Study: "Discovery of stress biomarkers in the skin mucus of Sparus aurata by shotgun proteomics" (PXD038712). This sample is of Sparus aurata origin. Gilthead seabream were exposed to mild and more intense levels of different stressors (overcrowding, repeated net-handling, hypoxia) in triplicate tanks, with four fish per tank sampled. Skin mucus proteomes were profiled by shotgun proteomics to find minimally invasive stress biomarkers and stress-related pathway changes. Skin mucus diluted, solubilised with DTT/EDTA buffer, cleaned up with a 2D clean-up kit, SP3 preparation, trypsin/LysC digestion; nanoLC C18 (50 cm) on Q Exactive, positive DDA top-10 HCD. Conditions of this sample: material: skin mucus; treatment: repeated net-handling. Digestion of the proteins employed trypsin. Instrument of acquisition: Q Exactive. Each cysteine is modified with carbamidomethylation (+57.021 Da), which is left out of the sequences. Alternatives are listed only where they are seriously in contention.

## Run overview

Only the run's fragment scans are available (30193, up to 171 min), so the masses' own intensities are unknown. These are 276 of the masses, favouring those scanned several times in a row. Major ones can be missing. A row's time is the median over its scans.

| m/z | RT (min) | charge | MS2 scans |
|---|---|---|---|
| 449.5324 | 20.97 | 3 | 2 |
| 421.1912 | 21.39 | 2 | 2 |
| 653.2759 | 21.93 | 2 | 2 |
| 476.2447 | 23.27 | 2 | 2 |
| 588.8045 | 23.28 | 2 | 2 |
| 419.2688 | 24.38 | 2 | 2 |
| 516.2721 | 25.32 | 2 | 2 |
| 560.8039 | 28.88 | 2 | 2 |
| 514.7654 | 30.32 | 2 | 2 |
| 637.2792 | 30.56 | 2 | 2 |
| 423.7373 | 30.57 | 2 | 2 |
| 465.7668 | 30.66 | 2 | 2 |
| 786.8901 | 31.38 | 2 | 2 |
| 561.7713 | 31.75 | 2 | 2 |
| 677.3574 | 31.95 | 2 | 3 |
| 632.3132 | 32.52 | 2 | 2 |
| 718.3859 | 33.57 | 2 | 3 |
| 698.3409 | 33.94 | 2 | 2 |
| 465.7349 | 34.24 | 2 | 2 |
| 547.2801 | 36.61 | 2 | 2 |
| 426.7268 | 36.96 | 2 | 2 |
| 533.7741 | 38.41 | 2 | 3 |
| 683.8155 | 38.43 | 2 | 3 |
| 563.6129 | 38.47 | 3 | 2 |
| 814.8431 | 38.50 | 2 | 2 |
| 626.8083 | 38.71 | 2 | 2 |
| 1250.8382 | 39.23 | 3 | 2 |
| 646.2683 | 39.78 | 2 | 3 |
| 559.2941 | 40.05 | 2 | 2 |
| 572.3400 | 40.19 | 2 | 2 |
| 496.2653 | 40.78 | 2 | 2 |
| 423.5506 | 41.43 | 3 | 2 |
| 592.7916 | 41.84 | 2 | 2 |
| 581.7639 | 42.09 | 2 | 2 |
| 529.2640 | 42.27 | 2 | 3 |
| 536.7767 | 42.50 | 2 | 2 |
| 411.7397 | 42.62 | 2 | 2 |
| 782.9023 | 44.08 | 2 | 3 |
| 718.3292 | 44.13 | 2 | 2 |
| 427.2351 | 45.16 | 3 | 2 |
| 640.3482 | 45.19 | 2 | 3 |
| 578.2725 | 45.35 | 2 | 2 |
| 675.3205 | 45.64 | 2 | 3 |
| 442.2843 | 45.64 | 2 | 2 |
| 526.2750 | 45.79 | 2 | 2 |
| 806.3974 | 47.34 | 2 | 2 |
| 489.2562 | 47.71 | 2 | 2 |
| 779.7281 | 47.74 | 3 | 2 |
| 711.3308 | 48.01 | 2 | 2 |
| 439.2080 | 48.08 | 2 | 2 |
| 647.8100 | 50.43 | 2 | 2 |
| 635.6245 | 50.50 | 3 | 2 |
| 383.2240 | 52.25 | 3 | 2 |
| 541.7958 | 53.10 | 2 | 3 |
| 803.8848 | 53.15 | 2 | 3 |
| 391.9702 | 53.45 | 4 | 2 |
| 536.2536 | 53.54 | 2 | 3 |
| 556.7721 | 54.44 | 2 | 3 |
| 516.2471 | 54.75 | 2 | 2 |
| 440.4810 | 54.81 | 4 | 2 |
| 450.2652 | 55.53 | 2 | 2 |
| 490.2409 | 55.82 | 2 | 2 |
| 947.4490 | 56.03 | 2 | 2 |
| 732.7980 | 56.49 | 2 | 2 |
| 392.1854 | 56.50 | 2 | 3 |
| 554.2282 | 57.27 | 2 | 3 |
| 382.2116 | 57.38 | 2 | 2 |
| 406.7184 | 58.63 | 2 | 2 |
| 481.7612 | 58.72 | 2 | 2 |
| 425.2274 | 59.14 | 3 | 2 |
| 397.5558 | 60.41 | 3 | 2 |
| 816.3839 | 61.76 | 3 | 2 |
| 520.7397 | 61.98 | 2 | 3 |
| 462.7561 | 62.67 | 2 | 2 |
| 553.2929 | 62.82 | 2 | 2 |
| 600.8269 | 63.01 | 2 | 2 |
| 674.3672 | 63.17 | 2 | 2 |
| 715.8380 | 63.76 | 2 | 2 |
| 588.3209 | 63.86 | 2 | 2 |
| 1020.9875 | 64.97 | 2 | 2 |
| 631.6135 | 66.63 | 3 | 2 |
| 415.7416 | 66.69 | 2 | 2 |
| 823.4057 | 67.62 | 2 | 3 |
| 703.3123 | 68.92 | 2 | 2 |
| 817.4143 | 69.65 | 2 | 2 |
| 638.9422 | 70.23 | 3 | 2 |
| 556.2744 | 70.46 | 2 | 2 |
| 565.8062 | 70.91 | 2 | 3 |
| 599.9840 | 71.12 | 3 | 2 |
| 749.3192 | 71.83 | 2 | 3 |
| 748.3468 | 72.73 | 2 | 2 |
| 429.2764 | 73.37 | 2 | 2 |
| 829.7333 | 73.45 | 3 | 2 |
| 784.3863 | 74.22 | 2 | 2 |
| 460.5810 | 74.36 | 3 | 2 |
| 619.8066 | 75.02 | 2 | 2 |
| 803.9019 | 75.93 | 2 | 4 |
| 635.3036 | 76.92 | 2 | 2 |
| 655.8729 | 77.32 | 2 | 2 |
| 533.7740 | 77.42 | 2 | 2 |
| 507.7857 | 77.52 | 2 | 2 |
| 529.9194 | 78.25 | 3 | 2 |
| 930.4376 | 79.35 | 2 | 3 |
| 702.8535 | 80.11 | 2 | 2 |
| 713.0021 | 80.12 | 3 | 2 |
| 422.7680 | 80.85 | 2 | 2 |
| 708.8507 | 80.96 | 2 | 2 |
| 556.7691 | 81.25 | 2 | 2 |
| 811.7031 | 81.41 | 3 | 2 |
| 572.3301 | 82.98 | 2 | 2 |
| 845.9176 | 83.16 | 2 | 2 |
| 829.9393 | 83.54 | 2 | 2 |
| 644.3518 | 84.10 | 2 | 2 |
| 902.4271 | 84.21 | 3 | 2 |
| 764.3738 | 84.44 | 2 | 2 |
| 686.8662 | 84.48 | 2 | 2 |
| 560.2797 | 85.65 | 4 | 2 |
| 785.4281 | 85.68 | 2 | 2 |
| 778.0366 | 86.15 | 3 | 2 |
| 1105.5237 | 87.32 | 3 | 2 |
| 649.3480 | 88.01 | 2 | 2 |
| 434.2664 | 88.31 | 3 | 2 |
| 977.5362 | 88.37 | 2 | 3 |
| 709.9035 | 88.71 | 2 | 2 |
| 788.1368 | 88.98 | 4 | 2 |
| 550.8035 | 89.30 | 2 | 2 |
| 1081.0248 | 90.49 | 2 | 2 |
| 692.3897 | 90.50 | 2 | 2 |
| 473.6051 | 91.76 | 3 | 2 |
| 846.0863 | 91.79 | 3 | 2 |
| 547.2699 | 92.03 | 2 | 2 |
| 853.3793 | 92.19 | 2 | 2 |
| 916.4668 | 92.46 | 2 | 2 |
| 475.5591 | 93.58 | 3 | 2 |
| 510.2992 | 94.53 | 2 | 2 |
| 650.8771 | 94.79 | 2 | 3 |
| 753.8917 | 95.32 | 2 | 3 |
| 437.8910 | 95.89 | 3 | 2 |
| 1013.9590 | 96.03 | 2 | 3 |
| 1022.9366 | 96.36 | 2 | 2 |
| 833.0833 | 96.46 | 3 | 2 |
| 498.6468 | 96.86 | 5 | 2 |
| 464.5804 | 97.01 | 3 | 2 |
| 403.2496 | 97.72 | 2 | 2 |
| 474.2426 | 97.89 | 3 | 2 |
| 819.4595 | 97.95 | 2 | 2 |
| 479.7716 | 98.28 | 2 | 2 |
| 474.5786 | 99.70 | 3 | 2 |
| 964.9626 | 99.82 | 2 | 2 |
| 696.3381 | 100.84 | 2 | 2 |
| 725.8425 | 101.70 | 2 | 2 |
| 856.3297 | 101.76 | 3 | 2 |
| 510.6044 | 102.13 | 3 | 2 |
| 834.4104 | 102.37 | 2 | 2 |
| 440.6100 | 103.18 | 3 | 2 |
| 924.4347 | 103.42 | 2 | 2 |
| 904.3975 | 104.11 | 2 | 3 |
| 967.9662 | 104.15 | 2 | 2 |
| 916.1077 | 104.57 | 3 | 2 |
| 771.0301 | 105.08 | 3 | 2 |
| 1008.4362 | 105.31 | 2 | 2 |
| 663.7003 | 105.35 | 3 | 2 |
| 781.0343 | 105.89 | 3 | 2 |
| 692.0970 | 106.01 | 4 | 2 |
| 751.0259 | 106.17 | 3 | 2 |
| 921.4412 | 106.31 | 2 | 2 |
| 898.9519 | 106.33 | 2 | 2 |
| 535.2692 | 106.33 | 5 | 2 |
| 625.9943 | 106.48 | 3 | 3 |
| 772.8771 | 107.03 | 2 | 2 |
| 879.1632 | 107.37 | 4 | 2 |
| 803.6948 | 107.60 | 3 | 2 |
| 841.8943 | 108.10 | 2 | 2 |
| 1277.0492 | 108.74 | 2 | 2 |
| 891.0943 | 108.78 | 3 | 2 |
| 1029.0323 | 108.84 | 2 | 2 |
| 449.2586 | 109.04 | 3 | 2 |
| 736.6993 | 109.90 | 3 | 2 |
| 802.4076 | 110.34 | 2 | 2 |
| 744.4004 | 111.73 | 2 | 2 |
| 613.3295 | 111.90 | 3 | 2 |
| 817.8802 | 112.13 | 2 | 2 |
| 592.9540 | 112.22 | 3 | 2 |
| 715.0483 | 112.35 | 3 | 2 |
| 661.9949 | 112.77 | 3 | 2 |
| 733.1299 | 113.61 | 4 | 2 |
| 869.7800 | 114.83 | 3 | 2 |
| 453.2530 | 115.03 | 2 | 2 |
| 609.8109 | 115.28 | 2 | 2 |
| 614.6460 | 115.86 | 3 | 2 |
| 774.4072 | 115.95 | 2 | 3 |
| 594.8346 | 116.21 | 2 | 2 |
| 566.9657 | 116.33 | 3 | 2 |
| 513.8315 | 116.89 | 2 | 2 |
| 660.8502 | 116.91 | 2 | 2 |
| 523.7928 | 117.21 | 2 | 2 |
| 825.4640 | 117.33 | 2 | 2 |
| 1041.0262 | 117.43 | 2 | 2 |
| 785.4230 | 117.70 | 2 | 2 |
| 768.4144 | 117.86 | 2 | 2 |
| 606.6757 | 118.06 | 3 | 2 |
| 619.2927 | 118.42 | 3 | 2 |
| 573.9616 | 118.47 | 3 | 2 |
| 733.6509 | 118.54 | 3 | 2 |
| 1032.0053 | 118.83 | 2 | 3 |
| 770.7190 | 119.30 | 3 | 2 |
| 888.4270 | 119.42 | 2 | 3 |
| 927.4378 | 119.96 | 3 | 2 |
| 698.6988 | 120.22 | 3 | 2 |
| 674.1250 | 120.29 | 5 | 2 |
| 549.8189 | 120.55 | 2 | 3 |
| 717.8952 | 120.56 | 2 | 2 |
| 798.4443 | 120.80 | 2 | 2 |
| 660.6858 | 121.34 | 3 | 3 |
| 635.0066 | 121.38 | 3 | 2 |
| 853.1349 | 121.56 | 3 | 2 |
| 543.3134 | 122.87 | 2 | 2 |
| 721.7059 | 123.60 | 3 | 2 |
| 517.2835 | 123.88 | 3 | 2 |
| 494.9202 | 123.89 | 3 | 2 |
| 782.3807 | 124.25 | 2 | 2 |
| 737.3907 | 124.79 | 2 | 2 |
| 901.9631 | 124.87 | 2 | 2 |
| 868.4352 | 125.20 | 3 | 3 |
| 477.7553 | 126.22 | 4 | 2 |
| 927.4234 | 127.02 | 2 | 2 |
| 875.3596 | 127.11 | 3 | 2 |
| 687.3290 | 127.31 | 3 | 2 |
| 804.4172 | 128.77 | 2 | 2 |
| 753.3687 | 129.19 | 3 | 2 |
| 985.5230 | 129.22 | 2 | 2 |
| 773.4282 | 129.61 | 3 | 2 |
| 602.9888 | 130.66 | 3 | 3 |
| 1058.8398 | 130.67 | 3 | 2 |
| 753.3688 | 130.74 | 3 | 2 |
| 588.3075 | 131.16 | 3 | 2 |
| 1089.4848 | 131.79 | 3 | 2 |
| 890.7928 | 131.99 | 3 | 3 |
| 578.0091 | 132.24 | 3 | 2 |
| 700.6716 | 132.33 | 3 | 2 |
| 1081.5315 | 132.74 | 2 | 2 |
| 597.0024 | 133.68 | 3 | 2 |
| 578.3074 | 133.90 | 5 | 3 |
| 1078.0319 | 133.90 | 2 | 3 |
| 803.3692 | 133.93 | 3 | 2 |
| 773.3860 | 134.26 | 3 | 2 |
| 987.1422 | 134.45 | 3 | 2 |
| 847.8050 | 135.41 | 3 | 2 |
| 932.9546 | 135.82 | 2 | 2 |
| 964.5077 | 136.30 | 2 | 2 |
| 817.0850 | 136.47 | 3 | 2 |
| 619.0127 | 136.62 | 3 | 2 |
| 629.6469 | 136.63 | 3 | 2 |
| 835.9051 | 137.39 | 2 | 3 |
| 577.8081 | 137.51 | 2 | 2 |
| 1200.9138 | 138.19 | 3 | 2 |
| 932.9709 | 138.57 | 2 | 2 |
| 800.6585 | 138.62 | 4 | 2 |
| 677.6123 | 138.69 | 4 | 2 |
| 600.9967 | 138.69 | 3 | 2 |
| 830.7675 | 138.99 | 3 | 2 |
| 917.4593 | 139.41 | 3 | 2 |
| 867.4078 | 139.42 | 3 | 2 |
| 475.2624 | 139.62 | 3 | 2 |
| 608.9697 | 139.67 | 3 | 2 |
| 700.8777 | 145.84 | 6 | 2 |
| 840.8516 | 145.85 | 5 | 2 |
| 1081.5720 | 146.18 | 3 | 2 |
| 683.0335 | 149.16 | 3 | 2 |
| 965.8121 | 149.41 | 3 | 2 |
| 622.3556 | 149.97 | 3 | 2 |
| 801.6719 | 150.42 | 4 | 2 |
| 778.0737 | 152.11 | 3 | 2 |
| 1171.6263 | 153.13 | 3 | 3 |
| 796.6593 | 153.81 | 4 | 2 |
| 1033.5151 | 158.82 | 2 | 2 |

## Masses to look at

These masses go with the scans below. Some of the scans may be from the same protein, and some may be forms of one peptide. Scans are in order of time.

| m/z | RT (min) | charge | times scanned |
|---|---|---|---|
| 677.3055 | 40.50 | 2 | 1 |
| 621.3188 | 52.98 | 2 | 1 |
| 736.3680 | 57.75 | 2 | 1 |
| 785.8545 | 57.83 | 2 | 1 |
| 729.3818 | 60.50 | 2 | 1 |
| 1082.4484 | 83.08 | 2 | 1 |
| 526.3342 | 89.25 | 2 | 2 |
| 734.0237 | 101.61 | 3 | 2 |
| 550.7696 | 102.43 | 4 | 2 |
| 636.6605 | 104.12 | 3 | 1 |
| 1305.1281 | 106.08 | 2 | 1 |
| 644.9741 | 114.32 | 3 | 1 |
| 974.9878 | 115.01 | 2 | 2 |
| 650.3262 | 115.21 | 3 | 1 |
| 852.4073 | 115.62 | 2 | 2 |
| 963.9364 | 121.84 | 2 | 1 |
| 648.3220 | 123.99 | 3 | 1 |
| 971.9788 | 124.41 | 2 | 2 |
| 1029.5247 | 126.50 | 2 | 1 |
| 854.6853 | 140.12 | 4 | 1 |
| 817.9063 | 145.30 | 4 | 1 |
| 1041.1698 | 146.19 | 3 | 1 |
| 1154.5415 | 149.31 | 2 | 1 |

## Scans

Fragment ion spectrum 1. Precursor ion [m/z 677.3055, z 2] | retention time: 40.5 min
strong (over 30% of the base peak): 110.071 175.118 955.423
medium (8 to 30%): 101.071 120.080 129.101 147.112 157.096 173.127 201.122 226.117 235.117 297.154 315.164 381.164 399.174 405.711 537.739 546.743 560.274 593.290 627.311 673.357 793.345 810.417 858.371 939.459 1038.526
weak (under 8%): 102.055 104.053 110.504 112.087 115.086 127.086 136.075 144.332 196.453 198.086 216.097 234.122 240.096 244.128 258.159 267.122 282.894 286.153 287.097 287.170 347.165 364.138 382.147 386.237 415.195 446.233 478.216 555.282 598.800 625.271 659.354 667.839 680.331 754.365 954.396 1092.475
Fragment ions: 175.118 y1, 858.371 y7, 955.423 y8, 478.216 y8^2, 1092.475 y9, 546.743 y9^2, 399.174 b3, 537.739 y9-18^2, 381.164 b3-18, 382.147 b3-17, 234.122 a2, 198.086 int. TN-18, 216.097 int. TN, 235.117 int. HP, 104.053 immonium M, 110.071 immonium H, 112.087 immonium R-17, 120.080 immonium F, 136.075 immonium Y
Candidates: {"NFHPSTNMSYR": "90%"}
Protein: Caspase-3 (CASP3, A0A671VEE6)
Looks chimeric with: VGSAVEHLNVGDR, 2+, precursor 676.85. Ions: 157.096 b2, 244.128 b3, 315.164 b4, 347.165 y3, 446.233 y4, 560.274 y5, 673.357 y6, 680.331 b7, 810.417 y7, 939.459 y8, 1038.526 y9

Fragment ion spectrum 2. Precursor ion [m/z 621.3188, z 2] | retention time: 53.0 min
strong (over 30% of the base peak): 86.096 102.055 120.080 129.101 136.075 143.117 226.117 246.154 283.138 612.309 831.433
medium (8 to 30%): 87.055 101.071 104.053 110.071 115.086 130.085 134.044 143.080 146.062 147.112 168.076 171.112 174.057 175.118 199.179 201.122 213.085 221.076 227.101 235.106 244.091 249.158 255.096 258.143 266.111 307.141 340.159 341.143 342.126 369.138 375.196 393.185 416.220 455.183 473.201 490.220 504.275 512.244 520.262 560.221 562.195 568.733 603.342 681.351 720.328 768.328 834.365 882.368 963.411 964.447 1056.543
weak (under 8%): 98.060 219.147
Fragment ions: 175.118 y1, 504.275 y4, 603.342 y5, 831.433 y7, 416.220 y7^2, 1056.543 y9, 283.138 b3, 520.262 y9-17^2, 168.076 b2-18, 266.111 b3-17, 393.185 b4-18, 101.071 a1, 612.309 parent-18^2, 86.096 immonium L/I, 102.055 immonium E, 104.053 immonium M
Candidates: {"QGPQPMVEISR": "99%"}
Protein: Arrestin beta 2 (ARRB2, A0A671XFR6)

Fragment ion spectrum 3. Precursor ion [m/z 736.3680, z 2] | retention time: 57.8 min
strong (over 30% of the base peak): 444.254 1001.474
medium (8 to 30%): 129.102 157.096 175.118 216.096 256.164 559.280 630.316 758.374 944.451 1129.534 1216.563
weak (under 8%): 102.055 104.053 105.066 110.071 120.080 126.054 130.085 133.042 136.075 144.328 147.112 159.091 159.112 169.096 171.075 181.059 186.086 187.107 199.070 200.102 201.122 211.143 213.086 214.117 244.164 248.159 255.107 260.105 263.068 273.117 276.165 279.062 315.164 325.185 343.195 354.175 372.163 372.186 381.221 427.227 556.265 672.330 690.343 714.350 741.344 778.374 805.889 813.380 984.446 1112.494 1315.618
Fragment ions: 175.118 y1, 276.165 y2, 444.254 y4, 559.280 y5, 630.316 y6, 758.374 y7, 944.451 y8, 1001.474 y9, 1129.534 y10, 1216.563 y11, 1315.618 y12, 157.096 b2, 256.164 b3, 343.195 b4, 714.350 b7, 427.227 y4-17, 741.344 y7-17, 984.446 y9-17, 1112.494 y10-17, 556.265 y10-18^2, 325.185 b4-18, 129.102 a2, 159.112 int. VS-28, 169.096 int. PA, 186.086 int. QG, 187.107 int. VS, 200.102 int. QA, 213.086 int. DP, 216.096 int. SQ, 255.107 int. SQG-18, 273.117 int. SQG, 315.164 int. VSQ, 372.163 int. QGW, 372.186 int. VSQG, 159.091 immonium W
Candidates: {"GVVSQGWQADPATR": "99%"}
Protein: COP9 signalosome complex subunit 8 (cops8, A0A671VEK4)

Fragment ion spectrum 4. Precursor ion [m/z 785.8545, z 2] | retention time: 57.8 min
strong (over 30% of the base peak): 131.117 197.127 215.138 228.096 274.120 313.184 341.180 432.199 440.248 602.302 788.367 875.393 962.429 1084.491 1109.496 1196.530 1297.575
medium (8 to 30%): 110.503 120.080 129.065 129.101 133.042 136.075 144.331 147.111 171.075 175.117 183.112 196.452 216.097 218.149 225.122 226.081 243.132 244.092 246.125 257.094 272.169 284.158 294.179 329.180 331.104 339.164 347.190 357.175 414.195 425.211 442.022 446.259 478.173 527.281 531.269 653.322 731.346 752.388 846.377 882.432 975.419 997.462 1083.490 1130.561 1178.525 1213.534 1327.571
Fragment ions: 175.117 y1, 272.169 y2, 432.199 y3, 531.269 y4, 602.302 y5, 731.346 y6, 788.367 y7, 875.393 y8, 962.429 y9, 1109.496 y10, 1196.530 y11, 1297.575 y12, 274.120 b2, 1178.525 y11-18, 246.125 a2, 120.080 immonium F, 133.042 immonium C(cam)
Candidates: {"ICTSFSSGEAVCPR": "99%"}
Protein: 18S rRNA (pseudouridine(1248)-N1)-methyltransferase (EMG1, A0A671WFQ6)
Looks chimeric with: EINESDEVEVYSR, 2+, precursor 784.86. Ions: 243.132 b2, 357.175 b3, 425.211 y3, 653.322 y5, 752.388 y6, 1083.490 y9

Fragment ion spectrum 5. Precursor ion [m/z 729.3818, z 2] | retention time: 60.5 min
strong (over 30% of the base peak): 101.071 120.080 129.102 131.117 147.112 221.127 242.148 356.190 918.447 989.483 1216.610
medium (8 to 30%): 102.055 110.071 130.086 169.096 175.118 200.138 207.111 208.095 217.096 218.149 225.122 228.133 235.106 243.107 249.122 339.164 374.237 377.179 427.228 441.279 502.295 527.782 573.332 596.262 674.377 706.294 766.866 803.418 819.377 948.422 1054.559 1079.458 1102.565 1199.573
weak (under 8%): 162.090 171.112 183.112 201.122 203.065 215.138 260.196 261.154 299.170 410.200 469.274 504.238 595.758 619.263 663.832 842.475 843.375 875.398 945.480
Fragment ions: 147.112 y1, 260.196 y2, 374.237 y3, 502.295 y4, 573.332 y5, 674.377 y6, 803.418 y7, 918.447 y8, 989.483 y9, 1102.565 y10, 1216.610 y11, 242.148 b2, 356.190 b3, 469.274 b4, 129.102 y1-18, 130.086 y1-17, 1199.573 y11-17, 663.832 y12-18^2, 225.122 b2-17, 339.164 b3-17, 441.279 a4, 200.138 int. NL-28, 228.133 int. NL, 243.107 int. QN, 299.170 int. NLA, 427.228 int. QNLA, 101.071 immonium Q, 102.055 immonium E
Candidates: {"IQNLADETAQNLK": "99%"}
Protein: Exocyst complex component 8 (EXOC8, A0A671VPW5)
Looks chimeric with: TFQMEISDENNK, 2+, precursor 728.32. Ions: 249.122 b2, 261.154 y2, 377.179 b3, 504.238 y4, 619.263 y5, 706.294 y6, 819.377 y7, 948.422 y8, 1079.458 y9

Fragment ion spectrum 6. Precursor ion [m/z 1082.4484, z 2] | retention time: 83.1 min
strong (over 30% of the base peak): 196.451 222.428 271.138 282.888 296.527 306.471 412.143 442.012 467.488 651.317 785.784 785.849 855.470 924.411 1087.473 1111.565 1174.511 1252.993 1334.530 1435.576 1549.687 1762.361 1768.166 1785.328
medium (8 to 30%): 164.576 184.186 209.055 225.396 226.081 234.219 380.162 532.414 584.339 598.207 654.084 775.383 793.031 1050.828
Fragment ions: 651.317 y6, 924.411 y9, 1087.473 y10, 1174.511 y11, 1334.530 y12, 1435.576 y13, 226.081 b2-18, 412.143 b4-18, 598.207 b6-18
Candidates: {"ENEGADLTCSYSADFGSNAR": "90%"}
Protein: Junctional adhesion molecule A (f11r.1, A0A671YGY1)

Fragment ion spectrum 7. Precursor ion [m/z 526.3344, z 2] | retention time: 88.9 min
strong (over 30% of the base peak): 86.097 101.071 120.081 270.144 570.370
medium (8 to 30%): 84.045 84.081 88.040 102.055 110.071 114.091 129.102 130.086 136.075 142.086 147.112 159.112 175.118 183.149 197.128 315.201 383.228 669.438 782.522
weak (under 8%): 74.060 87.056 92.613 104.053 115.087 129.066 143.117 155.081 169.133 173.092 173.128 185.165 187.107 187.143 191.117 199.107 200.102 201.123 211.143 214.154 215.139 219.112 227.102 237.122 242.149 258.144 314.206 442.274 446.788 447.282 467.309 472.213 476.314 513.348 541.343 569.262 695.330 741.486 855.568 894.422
Fragment ions: 147.112 y1, 513.348 y4, 570.370 y5, 669.438 y6, 782.522 y7, 142.086 b1, 270.144 b2, 383.228 b3, 129.102 y1-18, 130.086 y1-17, 447.282 y8-17^2, 114.091 a1, 242.149 a2, 155.081 int. GP, 183.149 int. PL-28, 211.143 int. PL, 84.045 immonium Q-17, 84.081 immonium K-17, 86.097 immonium L/I, 101.071 immonium Q
Candidates: {"[Acetyl]-VQLVGPLRK": "99%"}
Protein: SUMO-activating enzyme subunit 2 (UBA2, A0A671UV35)

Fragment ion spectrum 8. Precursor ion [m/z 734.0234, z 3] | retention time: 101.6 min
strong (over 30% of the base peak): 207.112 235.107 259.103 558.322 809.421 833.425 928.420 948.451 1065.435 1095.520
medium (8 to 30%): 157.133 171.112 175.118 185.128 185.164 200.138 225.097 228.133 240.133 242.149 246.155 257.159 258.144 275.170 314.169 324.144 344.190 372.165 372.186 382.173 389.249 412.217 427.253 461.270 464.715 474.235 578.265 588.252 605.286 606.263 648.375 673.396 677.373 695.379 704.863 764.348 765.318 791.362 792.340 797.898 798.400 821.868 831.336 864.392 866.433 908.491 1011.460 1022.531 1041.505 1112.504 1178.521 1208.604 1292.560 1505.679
Fragment ions: 275.170 y2, 461.270 y4, 558.322 y5, 695.379 y6, 809.421 y7, 908.491 y8, 1022.531 y9, 704.863 y13^2, 797.898 y14^2, 866.433 y15^2, 235.107 b2, 382.173 b3, 606.263 b5, 792.340 b6, 1065.435 b9, 1178.521 b10, 1292.560 b11, 1505.679 b13, 821.868 b14^2, 257.159 y2-18, 258.144 y2-17, 677.373 y6-18, 588.252 b5-18, 207.112 a2, 578.265 a5, 764.348 a6, 372.165 int. FSH, 412.217 int. PSVQ, 798.400 y14^2 iso1
Candidates: {"AYFSHWGTDLNVNHPSVQK": "99%"}
Protein: Alpha-1 globin (LOC115576217, Q19LH3)

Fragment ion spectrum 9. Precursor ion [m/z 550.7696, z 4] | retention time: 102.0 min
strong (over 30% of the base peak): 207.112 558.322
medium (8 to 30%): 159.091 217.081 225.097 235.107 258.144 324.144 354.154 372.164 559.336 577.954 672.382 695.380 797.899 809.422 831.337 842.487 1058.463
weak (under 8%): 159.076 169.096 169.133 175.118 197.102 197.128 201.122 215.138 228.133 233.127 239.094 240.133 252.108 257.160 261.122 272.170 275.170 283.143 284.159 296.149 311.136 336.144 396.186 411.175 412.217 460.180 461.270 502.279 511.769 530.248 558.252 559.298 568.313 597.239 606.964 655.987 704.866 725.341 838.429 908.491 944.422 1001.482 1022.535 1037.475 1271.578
The same neutral mass as scan 8, in a different charge state and at about the same time. The peaks in common include scan 8's y4, y5, y6, y7, y8, y9, y13^2 and y14^2.
Fragment ions: 275.170 y2, 461.270 y4, 558.322 y5, 695.380 y6, 809.422 y7, 908.491 y8, 1022.535 y9, 511.769 y9^2, 568.313 y10^2, 704.866 y13^2, 797.899 y14^2, 577.954 y15^3, 606.964 y16^3, 655.987 y17^3, 235.107 b2, 257.160 y2-18, 258.144 y2-17, 207.112 a2, 159.076 int. GT, 197.102 int. SH-28, 217.081 int. TD, 225.097 int. SH, 228.133 int. LN, 252.108 int. NH, 283.143 int. YF-28, 284.159 int. PSV, 296.149 int. HW-28, 311.136 int. YF, 324.144 int. HW, 354.154 int. FSH-18, 372.164 int. FSH, 411.175 int. SHW, 412.217 int. PSVQ, 460.180 int. WGTD, 159.091 immonium W
Candidates: {"AYFSHWGTDLNVNHPSVQK": "99%"}
Protein: Alpha-1 globin (LOC115576217, Q19LH3)

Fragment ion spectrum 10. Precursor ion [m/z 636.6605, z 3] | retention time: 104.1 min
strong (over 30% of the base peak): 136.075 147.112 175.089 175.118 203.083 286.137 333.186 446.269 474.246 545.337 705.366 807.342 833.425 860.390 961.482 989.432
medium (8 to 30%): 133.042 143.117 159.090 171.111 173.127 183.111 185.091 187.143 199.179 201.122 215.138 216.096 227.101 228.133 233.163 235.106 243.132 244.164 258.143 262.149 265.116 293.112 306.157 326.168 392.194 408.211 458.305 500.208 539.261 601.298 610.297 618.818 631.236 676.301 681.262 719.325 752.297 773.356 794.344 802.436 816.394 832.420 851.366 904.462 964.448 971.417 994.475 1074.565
Fragment ions: 175.118 y1, 262.149 y2, 333.186 y3, 446.269 y4, 545.337 y5, 705.366 y6, 833.425 y7, 904.462 y8, 961.482 y9, 1074.565 y10, 203.083 b2, 408.211 y7-18^2, 601.298 b6-18, 816.394 b8-18, 175.089 a2, 133.042 immonium C(cam)
Candidates: {"AMTTTLSQLGAQCVIASR": "99%"}
Protein: 2,4-dienoyl-CoA reductase [(3E)-enoyl-CoA-producing], mitochondrial (DECR1, A0A671UXB6)

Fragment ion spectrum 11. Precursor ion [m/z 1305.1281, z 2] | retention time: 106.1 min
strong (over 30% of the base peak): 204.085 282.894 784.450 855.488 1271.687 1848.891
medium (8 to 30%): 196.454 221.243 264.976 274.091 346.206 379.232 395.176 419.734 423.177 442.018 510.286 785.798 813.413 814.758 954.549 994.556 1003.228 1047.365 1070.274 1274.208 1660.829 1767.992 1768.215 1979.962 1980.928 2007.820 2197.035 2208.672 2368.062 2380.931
Fragment ions: 346.206 y3, 784.450 y7, 855.488 y8, 954.549 y9, 1271.687 y12, 1660.829 y16, 1848.891 y18, 1979.962 y19, 510.286 int. PEVLA
Candidates: {"IEGSGSVMSTACGTPGYVAPEVLAQK": "70%", "IEGAGSVM[Oxidation]STACGTPGYVAPEVLAQK": "15%"}
Protein: Calcium/calmodulin dependent protein kinase I (CAMK1, A0A671W072), if the peptide is right

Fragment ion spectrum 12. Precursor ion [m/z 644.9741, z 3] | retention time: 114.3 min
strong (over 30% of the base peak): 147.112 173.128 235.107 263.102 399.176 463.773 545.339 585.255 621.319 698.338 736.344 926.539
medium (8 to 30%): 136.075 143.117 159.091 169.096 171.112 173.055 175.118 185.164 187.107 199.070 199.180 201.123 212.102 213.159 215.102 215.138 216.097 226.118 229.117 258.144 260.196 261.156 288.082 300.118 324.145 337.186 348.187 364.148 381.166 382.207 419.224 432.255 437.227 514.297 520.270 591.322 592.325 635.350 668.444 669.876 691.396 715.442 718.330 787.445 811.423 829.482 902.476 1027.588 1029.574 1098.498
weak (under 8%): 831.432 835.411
Fragment ions: 147.112 y1, 261.156 y2, 348.187 y3, 419.224 y4, 520.270 y5, 621.319 y6, 736.344 y7, 835.411 y8, 399.176 b3, 585.255 b4, 698.338 b5, 811.423 b6, 1098.498 b9, 718.330 y7-18, 381.166 b3-18, 288.082 int. GDD, 437.227 int. HWL, 159.091 immonium W
Candidates: {"NFHWLIGDDVDTTASNK": "99%"}
Protein: Deoxyribonuclease 1 like 4, tandem duplicate 1 (dnase1l4.1, A0A671UKQ4)

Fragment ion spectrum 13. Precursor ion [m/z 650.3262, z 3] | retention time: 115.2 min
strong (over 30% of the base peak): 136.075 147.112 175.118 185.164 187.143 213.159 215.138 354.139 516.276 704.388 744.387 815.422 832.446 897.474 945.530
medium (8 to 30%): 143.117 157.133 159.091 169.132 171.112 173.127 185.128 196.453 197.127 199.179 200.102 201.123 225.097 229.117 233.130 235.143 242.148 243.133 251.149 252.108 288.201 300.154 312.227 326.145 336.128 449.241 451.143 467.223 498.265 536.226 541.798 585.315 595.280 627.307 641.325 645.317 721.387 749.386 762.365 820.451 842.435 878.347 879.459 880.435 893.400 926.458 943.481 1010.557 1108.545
Fragment ions: 147.112 y1, 516.276 y5, 645.317 y6, 744.387 y7, 815.422 y8, 943.481 y9, 213.159 b2, 312.227 b3, 762.365 b7, 893.400 b8, 201.123 y2-17, 498.265 y5-18, 627.307 y6-18, 926.458 y9-17, 185.164 a2, 300.154 int. AVE, 451.143 int. YGDD, 136.075 immonium Y
Candidates: {"IVVYGDDMLQAVEPNSAK": "99%"}
Protein: Deoxyribonuclease 1 like 4, tandem duplicate 1 (dnase1l4.1, A0A671UKQ4)

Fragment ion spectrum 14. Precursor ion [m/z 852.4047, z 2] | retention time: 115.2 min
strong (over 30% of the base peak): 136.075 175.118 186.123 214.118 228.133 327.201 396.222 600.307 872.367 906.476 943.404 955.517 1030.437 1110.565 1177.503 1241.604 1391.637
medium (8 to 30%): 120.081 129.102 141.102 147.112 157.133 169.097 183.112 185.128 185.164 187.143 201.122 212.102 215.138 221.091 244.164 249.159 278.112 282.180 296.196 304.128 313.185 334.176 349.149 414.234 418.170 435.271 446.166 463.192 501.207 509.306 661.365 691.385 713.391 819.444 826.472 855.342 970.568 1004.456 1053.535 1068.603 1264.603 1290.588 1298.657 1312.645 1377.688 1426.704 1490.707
Fragment ions: 175.118 y1, 435.271 y3, 691.385 y6, 819.444 y7, 906.476 y8, 1053.535 y9, 1110.565 y10, 1241.604 y11, 1312.645 y12, 278.112 b3, 463.192 b5, 446.166 b5-17, 349.149 int. YNA, 120.081 immonium F, 136.075 immonium Y
Candidates: {"GGYNAMGFSQGAQFLR": "99%"}
Protein: Palmitoyl-protein thioesterase 1 (PPT1, A0A671U3Z8)
Looks chimeric with: IYGADDIELLPEAQR, 2+, precursor 851.93. Ions: 334.176 b3, 600.307 y5, 713.391 y6, 826.472 y7, 955.517 y8, 1068.603 y9, 1298.657 y11, 1426.704 y13

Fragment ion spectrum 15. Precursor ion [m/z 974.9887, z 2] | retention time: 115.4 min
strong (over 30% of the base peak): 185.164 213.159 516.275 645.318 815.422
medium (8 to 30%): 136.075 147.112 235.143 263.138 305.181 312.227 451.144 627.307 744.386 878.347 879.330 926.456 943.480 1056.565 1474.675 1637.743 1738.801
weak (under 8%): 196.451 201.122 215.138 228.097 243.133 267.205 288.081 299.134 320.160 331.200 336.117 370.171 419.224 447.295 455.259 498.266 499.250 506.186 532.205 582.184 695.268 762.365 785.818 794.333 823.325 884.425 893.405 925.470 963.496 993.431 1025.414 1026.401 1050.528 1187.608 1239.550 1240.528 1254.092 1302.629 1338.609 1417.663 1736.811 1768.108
The same neutral mass as scan 13, at another charge and at about the same time. Shared peaks include that scan's b7, b8, y1, y5, y6, y7, y8 and y9.
Fragment ions: 147.112 y1, 305.181 y3, 419.224 y4, 516.275 y5, 645.318 y6, 744.386 y7, 815.422 y8, 943.480 y9, 1056.565 y10, 1187.608 y11, 1302.629 y12, 1417.663 y13, 1474.675 y14, 1637.743 y15, 1736.811 y16, 213.159 b2, 312.227 b3, 762.365 b7, 893.405 b8, 201.122 y2-17, 498.266 y5-18, 499.250 y5-17, 627.307 y6-18, 925.470 y9-18, 926.456 y9-17, 185.164 a2, 235.143 int. VY-28, 263.138 int. VY, 288.081 int. GDD, 299.134 int. PNS, 320.160 int. VYG, 336.117 int. YGD, 370.171 int. PNSA, 451.144 int. YGDD, 136.075 immonium Y
Candidates: {"IVVYGDDMLQAVEPNSAK": "99%"}
Protein: Deoxyribonuclease 1 like 4, tandem duplicate 1 (dnase1l4.1, A0A671UKQ4)

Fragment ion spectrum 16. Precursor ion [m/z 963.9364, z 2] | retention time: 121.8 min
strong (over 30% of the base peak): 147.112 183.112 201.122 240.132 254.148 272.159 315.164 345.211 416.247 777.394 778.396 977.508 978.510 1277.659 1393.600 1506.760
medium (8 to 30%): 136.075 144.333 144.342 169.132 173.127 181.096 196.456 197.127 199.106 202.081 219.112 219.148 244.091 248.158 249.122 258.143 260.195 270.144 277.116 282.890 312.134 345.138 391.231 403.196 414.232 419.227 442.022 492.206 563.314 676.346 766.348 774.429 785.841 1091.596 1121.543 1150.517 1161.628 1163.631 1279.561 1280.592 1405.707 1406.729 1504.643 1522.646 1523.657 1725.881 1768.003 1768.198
Fragment ions: 147.112 y1, 248.158 y2, 345.211 y3, 416.247 y4, 563.314 y5, 1150.517 y10, 1279.561 y11, 1393.600 y12, 1522.646 y13, 258.143 b3, 1504.643 y13-18, 240.132 b3-18, 270.144 int. APT, 1523.657 y13 iso1
Candidates: {"GSLFENEDEDDLFAPTK": "99%"}
Protein: WASH complex subunit 2-like (washc2c, A0A671YUX0)

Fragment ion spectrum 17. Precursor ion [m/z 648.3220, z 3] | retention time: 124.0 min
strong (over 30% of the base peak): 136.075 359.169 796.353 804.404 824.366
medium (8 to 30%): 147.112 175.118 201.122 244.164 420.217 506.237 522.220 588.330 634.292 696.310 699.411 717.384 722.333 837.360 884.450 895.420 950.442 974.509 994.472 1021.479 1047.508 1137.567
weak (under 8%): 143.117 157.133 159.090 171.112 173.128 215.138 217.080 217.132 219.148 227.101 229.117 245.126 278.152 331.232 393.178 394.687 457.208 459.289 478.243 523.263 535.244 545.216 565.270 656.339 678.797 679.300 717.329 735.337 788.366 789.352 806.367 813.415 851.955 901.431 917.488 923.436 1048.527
Fragment ions: 147.112 y1, 331.232 y3, 459.289 y4, 588.330 y5, 804.404 y7, 917.488 y8, 974.509 y9, 1137.567 y10, 245.126 b2, 359.169 b3, 506.237 b4, 634.292 b5, 735.337 b6, 717.329 b6-18, 788.366 b7-18, 789.352 b7-17, 217.132 a2, 478.243 a4, 143.117 int. GL-28, 171.112 int. GL, 173.128 int. LS-28, 201.122 int. LS, 217.080 int. SE, 136.075 immonium Y
Candidates: {"PFNFQTAYGLSEEQALK": "99%"}
Protein: Deoxyribonuclease 1 like 4, tandem duplicate 1 (dnase1l4.1, A0A671UKQ4)

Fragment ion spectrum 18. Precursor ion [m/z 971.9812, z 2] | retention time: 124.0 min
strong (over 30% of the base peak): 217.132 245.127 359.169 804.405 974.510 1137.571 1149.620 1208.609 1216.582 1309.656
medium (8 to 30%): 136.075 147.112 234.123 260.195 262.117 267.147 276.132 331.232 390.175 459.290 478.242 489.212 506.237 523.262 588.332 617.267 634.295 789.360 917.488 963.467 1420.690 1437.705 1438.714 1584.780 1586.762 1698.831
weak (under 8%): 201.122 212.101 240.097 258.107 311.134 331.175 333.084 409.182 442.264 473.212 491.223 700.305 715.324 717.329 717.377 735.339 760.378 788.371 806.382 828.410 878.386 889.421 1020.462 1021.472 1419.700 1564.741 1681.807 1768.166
The same neutral mass as scan 17, at another charge and at about the same time. Shared peaks include scan 17's y1, y3, y4, y5, y7, y8, y9 and y10.
Fragment ions: 147.112 y1, 260.195 y2, 331.232 y3, 459.290 y4, 588.332 y5, 717.377 y6, 804.405 y7, 917.488 y8, 974.510 y9, 1137.571 y10, 1208.609 y11, 1309.656 y12, 1437.705 y13, 1584.780 y14, 1698.831 y15, 245.127 b2, 359.169 b3, 506.237 b4, 634.295 b5, 735.339 b6, 806.382 b7, 442.264 y4-17, 1419.700 y13-18, 1420.690 y13-17, 1681.807 y15-17, 489.212 b4-17, 617.267 b5-17, 717.329 b6-18, 788.371 b7-18, 789.360 b7-17, 217.132 a2, 331.175 a3, 478.242 a4, 963.467 parent-17^2, 201.122 int. LS, 234.123 int. FN-28, 240.097 int. EQ-18, 258.107 int. EQ, 262.117 int. FN, 276.132 int. FQ, 390.175 int. NFQ, 409.182 int. FNF, 491.223 int. NFQT, 136.075 immonium Y, 1438.714 y13 iso1
Candidates: {"PFNFQTAYGLSEEQALK": "99%"}
Protein: Deoxyribonuclease 1 like 4, tandem duplicate 1 (dnase1l4.1, A0A671UKQ4)

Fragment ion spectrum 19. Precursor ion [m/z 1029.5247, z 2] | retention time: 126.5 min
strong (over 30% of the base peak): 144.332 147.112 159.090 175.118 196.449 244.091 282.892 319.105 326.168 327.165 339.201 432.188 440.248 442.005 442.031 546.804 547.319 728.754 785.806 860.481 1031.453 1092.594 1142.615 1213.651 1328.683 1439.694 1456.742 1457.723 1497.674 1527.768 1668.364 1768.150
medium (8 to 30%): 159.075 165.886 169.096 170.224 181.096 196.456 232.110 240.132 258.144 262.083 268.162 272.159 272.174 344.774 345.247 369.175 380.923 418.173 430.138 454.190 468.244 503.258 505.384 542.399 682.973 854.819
Fragment ions: 147.112 y1, 547.319 y4, 860.481 y7, 1142.615 y10, 1213.651 y11, 1328.683 y12, 1456.742 y13, 1527.768 y14, 272.159 b3, 432.188 b4, 240.132 int. PAA, 319.105 int. GTC, 369.175 int. PAAE, 418.173 int. GTCV, 159.090 immonium W
Candidates: {"LGTCVAQDANPAAEITWLK": "99%"}
Protein: Activated leukocyte cell adhesion molecule b (LOC115571409, A0A671Y5H5)

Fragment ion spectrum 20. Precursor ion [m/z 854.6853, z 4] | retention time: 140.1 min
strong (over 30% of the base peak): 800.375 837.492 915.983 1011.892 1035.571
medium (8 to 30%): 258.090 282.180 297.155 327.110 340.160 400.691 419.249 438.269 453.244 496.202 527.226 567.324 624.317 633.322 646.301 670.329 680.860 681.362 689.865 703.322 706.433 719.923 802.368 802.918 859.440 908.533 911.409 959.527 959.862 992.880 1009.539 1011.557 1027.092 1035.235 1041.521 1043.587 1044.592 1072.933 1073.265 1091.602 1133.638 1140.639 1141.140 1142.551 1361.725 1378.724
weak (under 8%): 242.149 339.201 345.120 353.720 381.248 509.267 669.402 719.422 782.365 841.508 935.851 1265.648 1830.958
Fragment ions: 646.301 y6, 703.322 y7, 800.375 y8, 400.691 y8^2, 1041.521 y10, 670.329 b6, 509.267 b9^2, 1265.648 b11, 633.322 b11^2, 1378.724 b12, 689.865 b12^2, 859.440 b15^2, 1830.958 b16, 915.983 b16^2, 782.365 y8-18, 911.409 y9-17, 624.317 b11-18^2, 680.860 b12-18^2, 327.110 int. PCS-18, 339.201 int. IPQ, 340.160 int. PQN, 345.120 int. PCS, 453.244 int. IPQN, 496.202 int. PGPED, 681.362 b12-18^2 iso1
Candidates: {"LGQHAYPIHFTIPQNLPCSVTLQPGPEDTGK": "90%"}
Protein: Arrestin beta 2 (ARRB2, A0A671XFR6)

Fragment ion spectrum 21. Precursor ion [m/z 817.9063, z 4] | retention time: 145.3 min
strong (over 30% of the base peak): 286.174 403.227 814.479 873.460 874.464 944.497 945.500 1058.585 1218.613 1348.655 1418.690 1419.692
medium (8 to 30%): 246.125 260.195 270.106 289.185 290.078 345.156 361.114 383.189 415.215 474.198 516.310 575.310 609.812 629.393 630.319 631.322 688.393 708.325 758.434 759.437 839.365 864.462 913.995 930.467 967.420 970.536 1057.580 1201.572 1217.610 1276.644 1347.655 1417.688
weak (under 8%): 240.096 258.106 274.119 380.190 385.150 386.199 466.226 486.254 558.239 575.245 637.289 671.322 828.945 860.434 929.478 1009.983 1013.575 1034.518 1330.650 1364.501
Fragment ions: 260.195 y2, 575.310 y5, 688.393 y6, 380.190 b3, 637.289 b5, 708.325 b6, 839.365 b7, 967.420 b8, 929.478 y8-18, 930.467 y8-17, 630.319 y11-18^2
Candidates: {"ELHEQAMQFGQLLTHLDTTQQMINNSLK": "90%"}
Protein: Dynactin 2 (p50) (DCTN2, A0A671Y654)
Looks chimeric with: TIAECLADELINAAK, 2+, precursor 816.42. Ions: 286.174 b3, 289.185 y3, 403.227 y4, 415.215 b4, 516.310 y5, 575.245 b5, 629.393 y6, 758.434 y7, 873.460 y8, 944.497 y9, 1057.580 y10, 1217.610 y11, 1417.688 y13

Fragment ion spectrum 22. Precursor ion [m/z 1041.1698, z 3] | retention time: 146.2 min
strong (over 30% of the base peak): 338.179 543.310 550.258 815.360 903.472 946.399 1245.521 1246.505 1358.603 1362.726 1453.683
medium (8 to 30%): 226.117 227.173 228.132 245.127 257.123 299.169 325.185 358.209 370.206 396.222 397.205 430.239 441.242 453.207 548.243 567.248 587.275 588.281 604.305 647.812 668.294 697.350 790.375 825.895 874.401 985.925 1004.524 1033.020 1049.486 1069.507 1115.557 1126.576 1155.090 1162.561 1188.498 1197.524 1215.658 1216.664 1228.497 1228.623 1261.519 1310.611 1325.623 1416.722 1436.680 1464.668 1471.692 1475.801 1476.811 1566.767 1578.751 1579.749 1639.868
Fragment ions: 453.207 y3, 567.248 y4, 668.294 y5, 815.360 y6, 946.399 y7, 1188.498 y9, 1245.521 y10, 1358.603 y11, 1471.692 y12, 227.173 b2, 1069.507 b9, 647.812 b11^2, 697.350 b12^2, 1579.749 b14, 790.375 b14^2, 825.895 b15^2, 1228.497 y10-17, 1453.683 y12-18, 299.169 int. QVA, 325.185 int. PQV, 396.222 int. APQV
Candidates: {"LLEM[Oxidation]NLMHAPQVADAILGNQMFTNYDR": "55%", "LLEMNLM[Oxidation]HAPQVADAILGNQMFTNYDR": "45%"}
Protein: Clathrin heavy chain (cltca, A0A671V0B5)

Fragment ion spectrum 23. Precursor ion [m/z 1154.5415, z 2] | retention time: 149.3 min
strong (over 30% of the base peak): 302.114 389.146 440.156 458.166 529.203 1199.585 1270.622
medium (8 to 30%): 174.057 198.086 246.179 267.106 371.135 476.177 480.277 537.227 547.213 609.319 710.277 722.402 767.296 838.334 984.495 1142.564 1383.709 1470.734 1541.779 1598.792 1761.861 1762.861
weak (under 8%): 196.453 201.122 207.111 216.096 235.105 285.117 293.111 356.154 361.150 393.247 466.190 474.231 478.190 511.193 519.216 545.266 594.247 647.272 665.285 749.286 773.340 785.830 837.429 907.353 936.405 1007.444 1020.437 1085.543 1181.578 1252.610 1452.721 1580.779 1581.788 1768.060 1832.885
Fragment ions: 246.179 y2, 393.247 y3, 480.277 y4, 609.319 y5, 722.402 y6, 837.429 y7, 984.495 y8, 1085.543 y9, 1142.564 y10, 1199.585 y11, 1270.622 y12, 1383.709 y13, 1470.734 y14, 1541.779 y15, 1598.792 y16, 1761.861 y17, 1832.885 y18, 174.057 b1, 302.114 b2, 389.146 b3, 476.177 b4, 547.213 b5, 710.277 b6, 767.296 b7, 838.334 b8, 1181.578 y11-18, 1252.610 y12-18, 1452.721 y14-18, 1580.779 y16-18, 371.135 b3-18, 458.166 b4-18, 529.203 b5-18, 749.286 b7-18, 907.353 b9-18, 1020.437 b10-18, 361.150 a3, 519.216 a5, 198.086 int. QS-18, 201.122 int. SL, 207.111 int. AY-28, 216.096 int. QS, 235.105 int. AY, 1581.788 y16-18 iso1, 1762.861 y17 iso1
Candidates: {"[Acetyl]-MQSSAYGASLAGGTFDLESFVK": "99%"}
Protein: Synaptogyrin (SYNGR2, A0A671YRT8)

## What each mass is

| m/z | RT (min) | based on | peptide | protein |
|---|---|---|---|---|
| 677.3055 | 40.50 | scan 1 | NFHPSTNMSYR | CASP3 |
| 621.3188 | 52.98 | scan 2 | QGPQPMVEISR | ARRB2 |
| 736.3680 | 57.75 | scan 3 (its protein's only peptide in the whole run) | GVVSQGWQADPATR | cops8 (rests on one peptide) |
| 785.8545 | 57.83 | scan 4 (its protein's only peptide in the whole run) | ICTSFSSGEAVCPR | EMG1 (rests on one peptide) |
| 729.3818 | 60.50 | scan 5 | IQNLADETAQNLK | EXOC8 |
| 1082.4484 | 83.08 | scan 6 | ENEGADLTCSYSADFGSNAR | f11r.1 |
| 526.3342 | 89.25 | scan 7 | [Acetyl]-VQLVGPLRK | UBA2 |
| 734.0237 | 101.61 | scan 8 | AYFSHWGTDLNVNHPSVQK | Alpha-1 globin (Q19LH3) |
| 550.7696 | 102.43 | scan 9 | AYFSHWGTDLNVNHPSVQK | Alpha-1 globin (Q19LH3) |
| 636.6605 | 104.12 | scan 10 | AMTTTLSQLGAQCVIASR | DECR1 |
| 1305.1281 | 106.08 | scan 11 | IEGSGSVMSTACGTPGYVAPEVLAQK (uncertain) | CAMK1, if the peptide is right |
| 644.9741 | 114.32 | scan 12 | NFHWLIGDDVDTTASNK | dnase1l4.1 |
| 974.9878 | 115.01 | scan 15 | IVVYGDDMLQAVEPNSAK | dnase1l4.1 |
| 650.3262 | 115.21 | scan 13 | IVVYGDDMLQAVEPNSAK | dnase1l4.1 |
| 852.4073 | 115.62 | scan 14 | GGYNAMGFSQGAQFLR | PPT1 |
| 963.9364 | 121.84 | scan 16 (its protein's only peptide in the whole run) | GSLFENEDEDDLFAPTK | washc2c (rests on one peptide) |
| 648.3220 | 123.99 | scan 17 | PFNFQTAYGLSEEQALK | dnase1l4.1 |
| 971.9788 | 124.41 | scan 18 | PFNFQTAYGLSEEQALK | dnase1l4.1 |
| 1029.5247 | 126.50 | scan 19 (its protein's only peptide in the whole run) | LGTCVAQDANPAAEITWLK | Activated leukocyte cell adhesion molecule b (A0A671Y5H5) (rests on one peptide) |
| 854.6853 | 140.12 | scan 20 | LGQHAYPIHFTIPQNLPCSVTLQPGPEDTGK | ARRB2 |
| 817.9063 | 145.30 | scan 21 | ELHEQAMQFGQLLTHLDTTQQMINNSLK | DCTN2 |
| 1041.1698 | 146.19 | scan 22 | LLEM[Oxidation]NLMHAPQVADAILGNQMFTNYDR (site uncertain) | cltca |
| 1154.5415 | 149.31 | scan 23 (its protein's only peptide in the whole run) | [Acetyl]-MQSSAYGASLAGGTFDLESFVK | SYNGR2 (rests on one peptide) |

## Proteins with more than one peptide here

- Scans 2 and 20: 2 peptides of Arrestin beta 2 (ARRB2, A0A671XFR6). These scans cover residues 123-153 and 193-203 of its 423 residues.
- Scans 12, 13, 15, 17 and 18: 3 peptides of Deoxyribonuclease 1 like 4, tandem duplicate 1 (dnase1l4.1, A0A671UKQ4). These scans cover residues 191-207 and 215-249 of its 320 residues.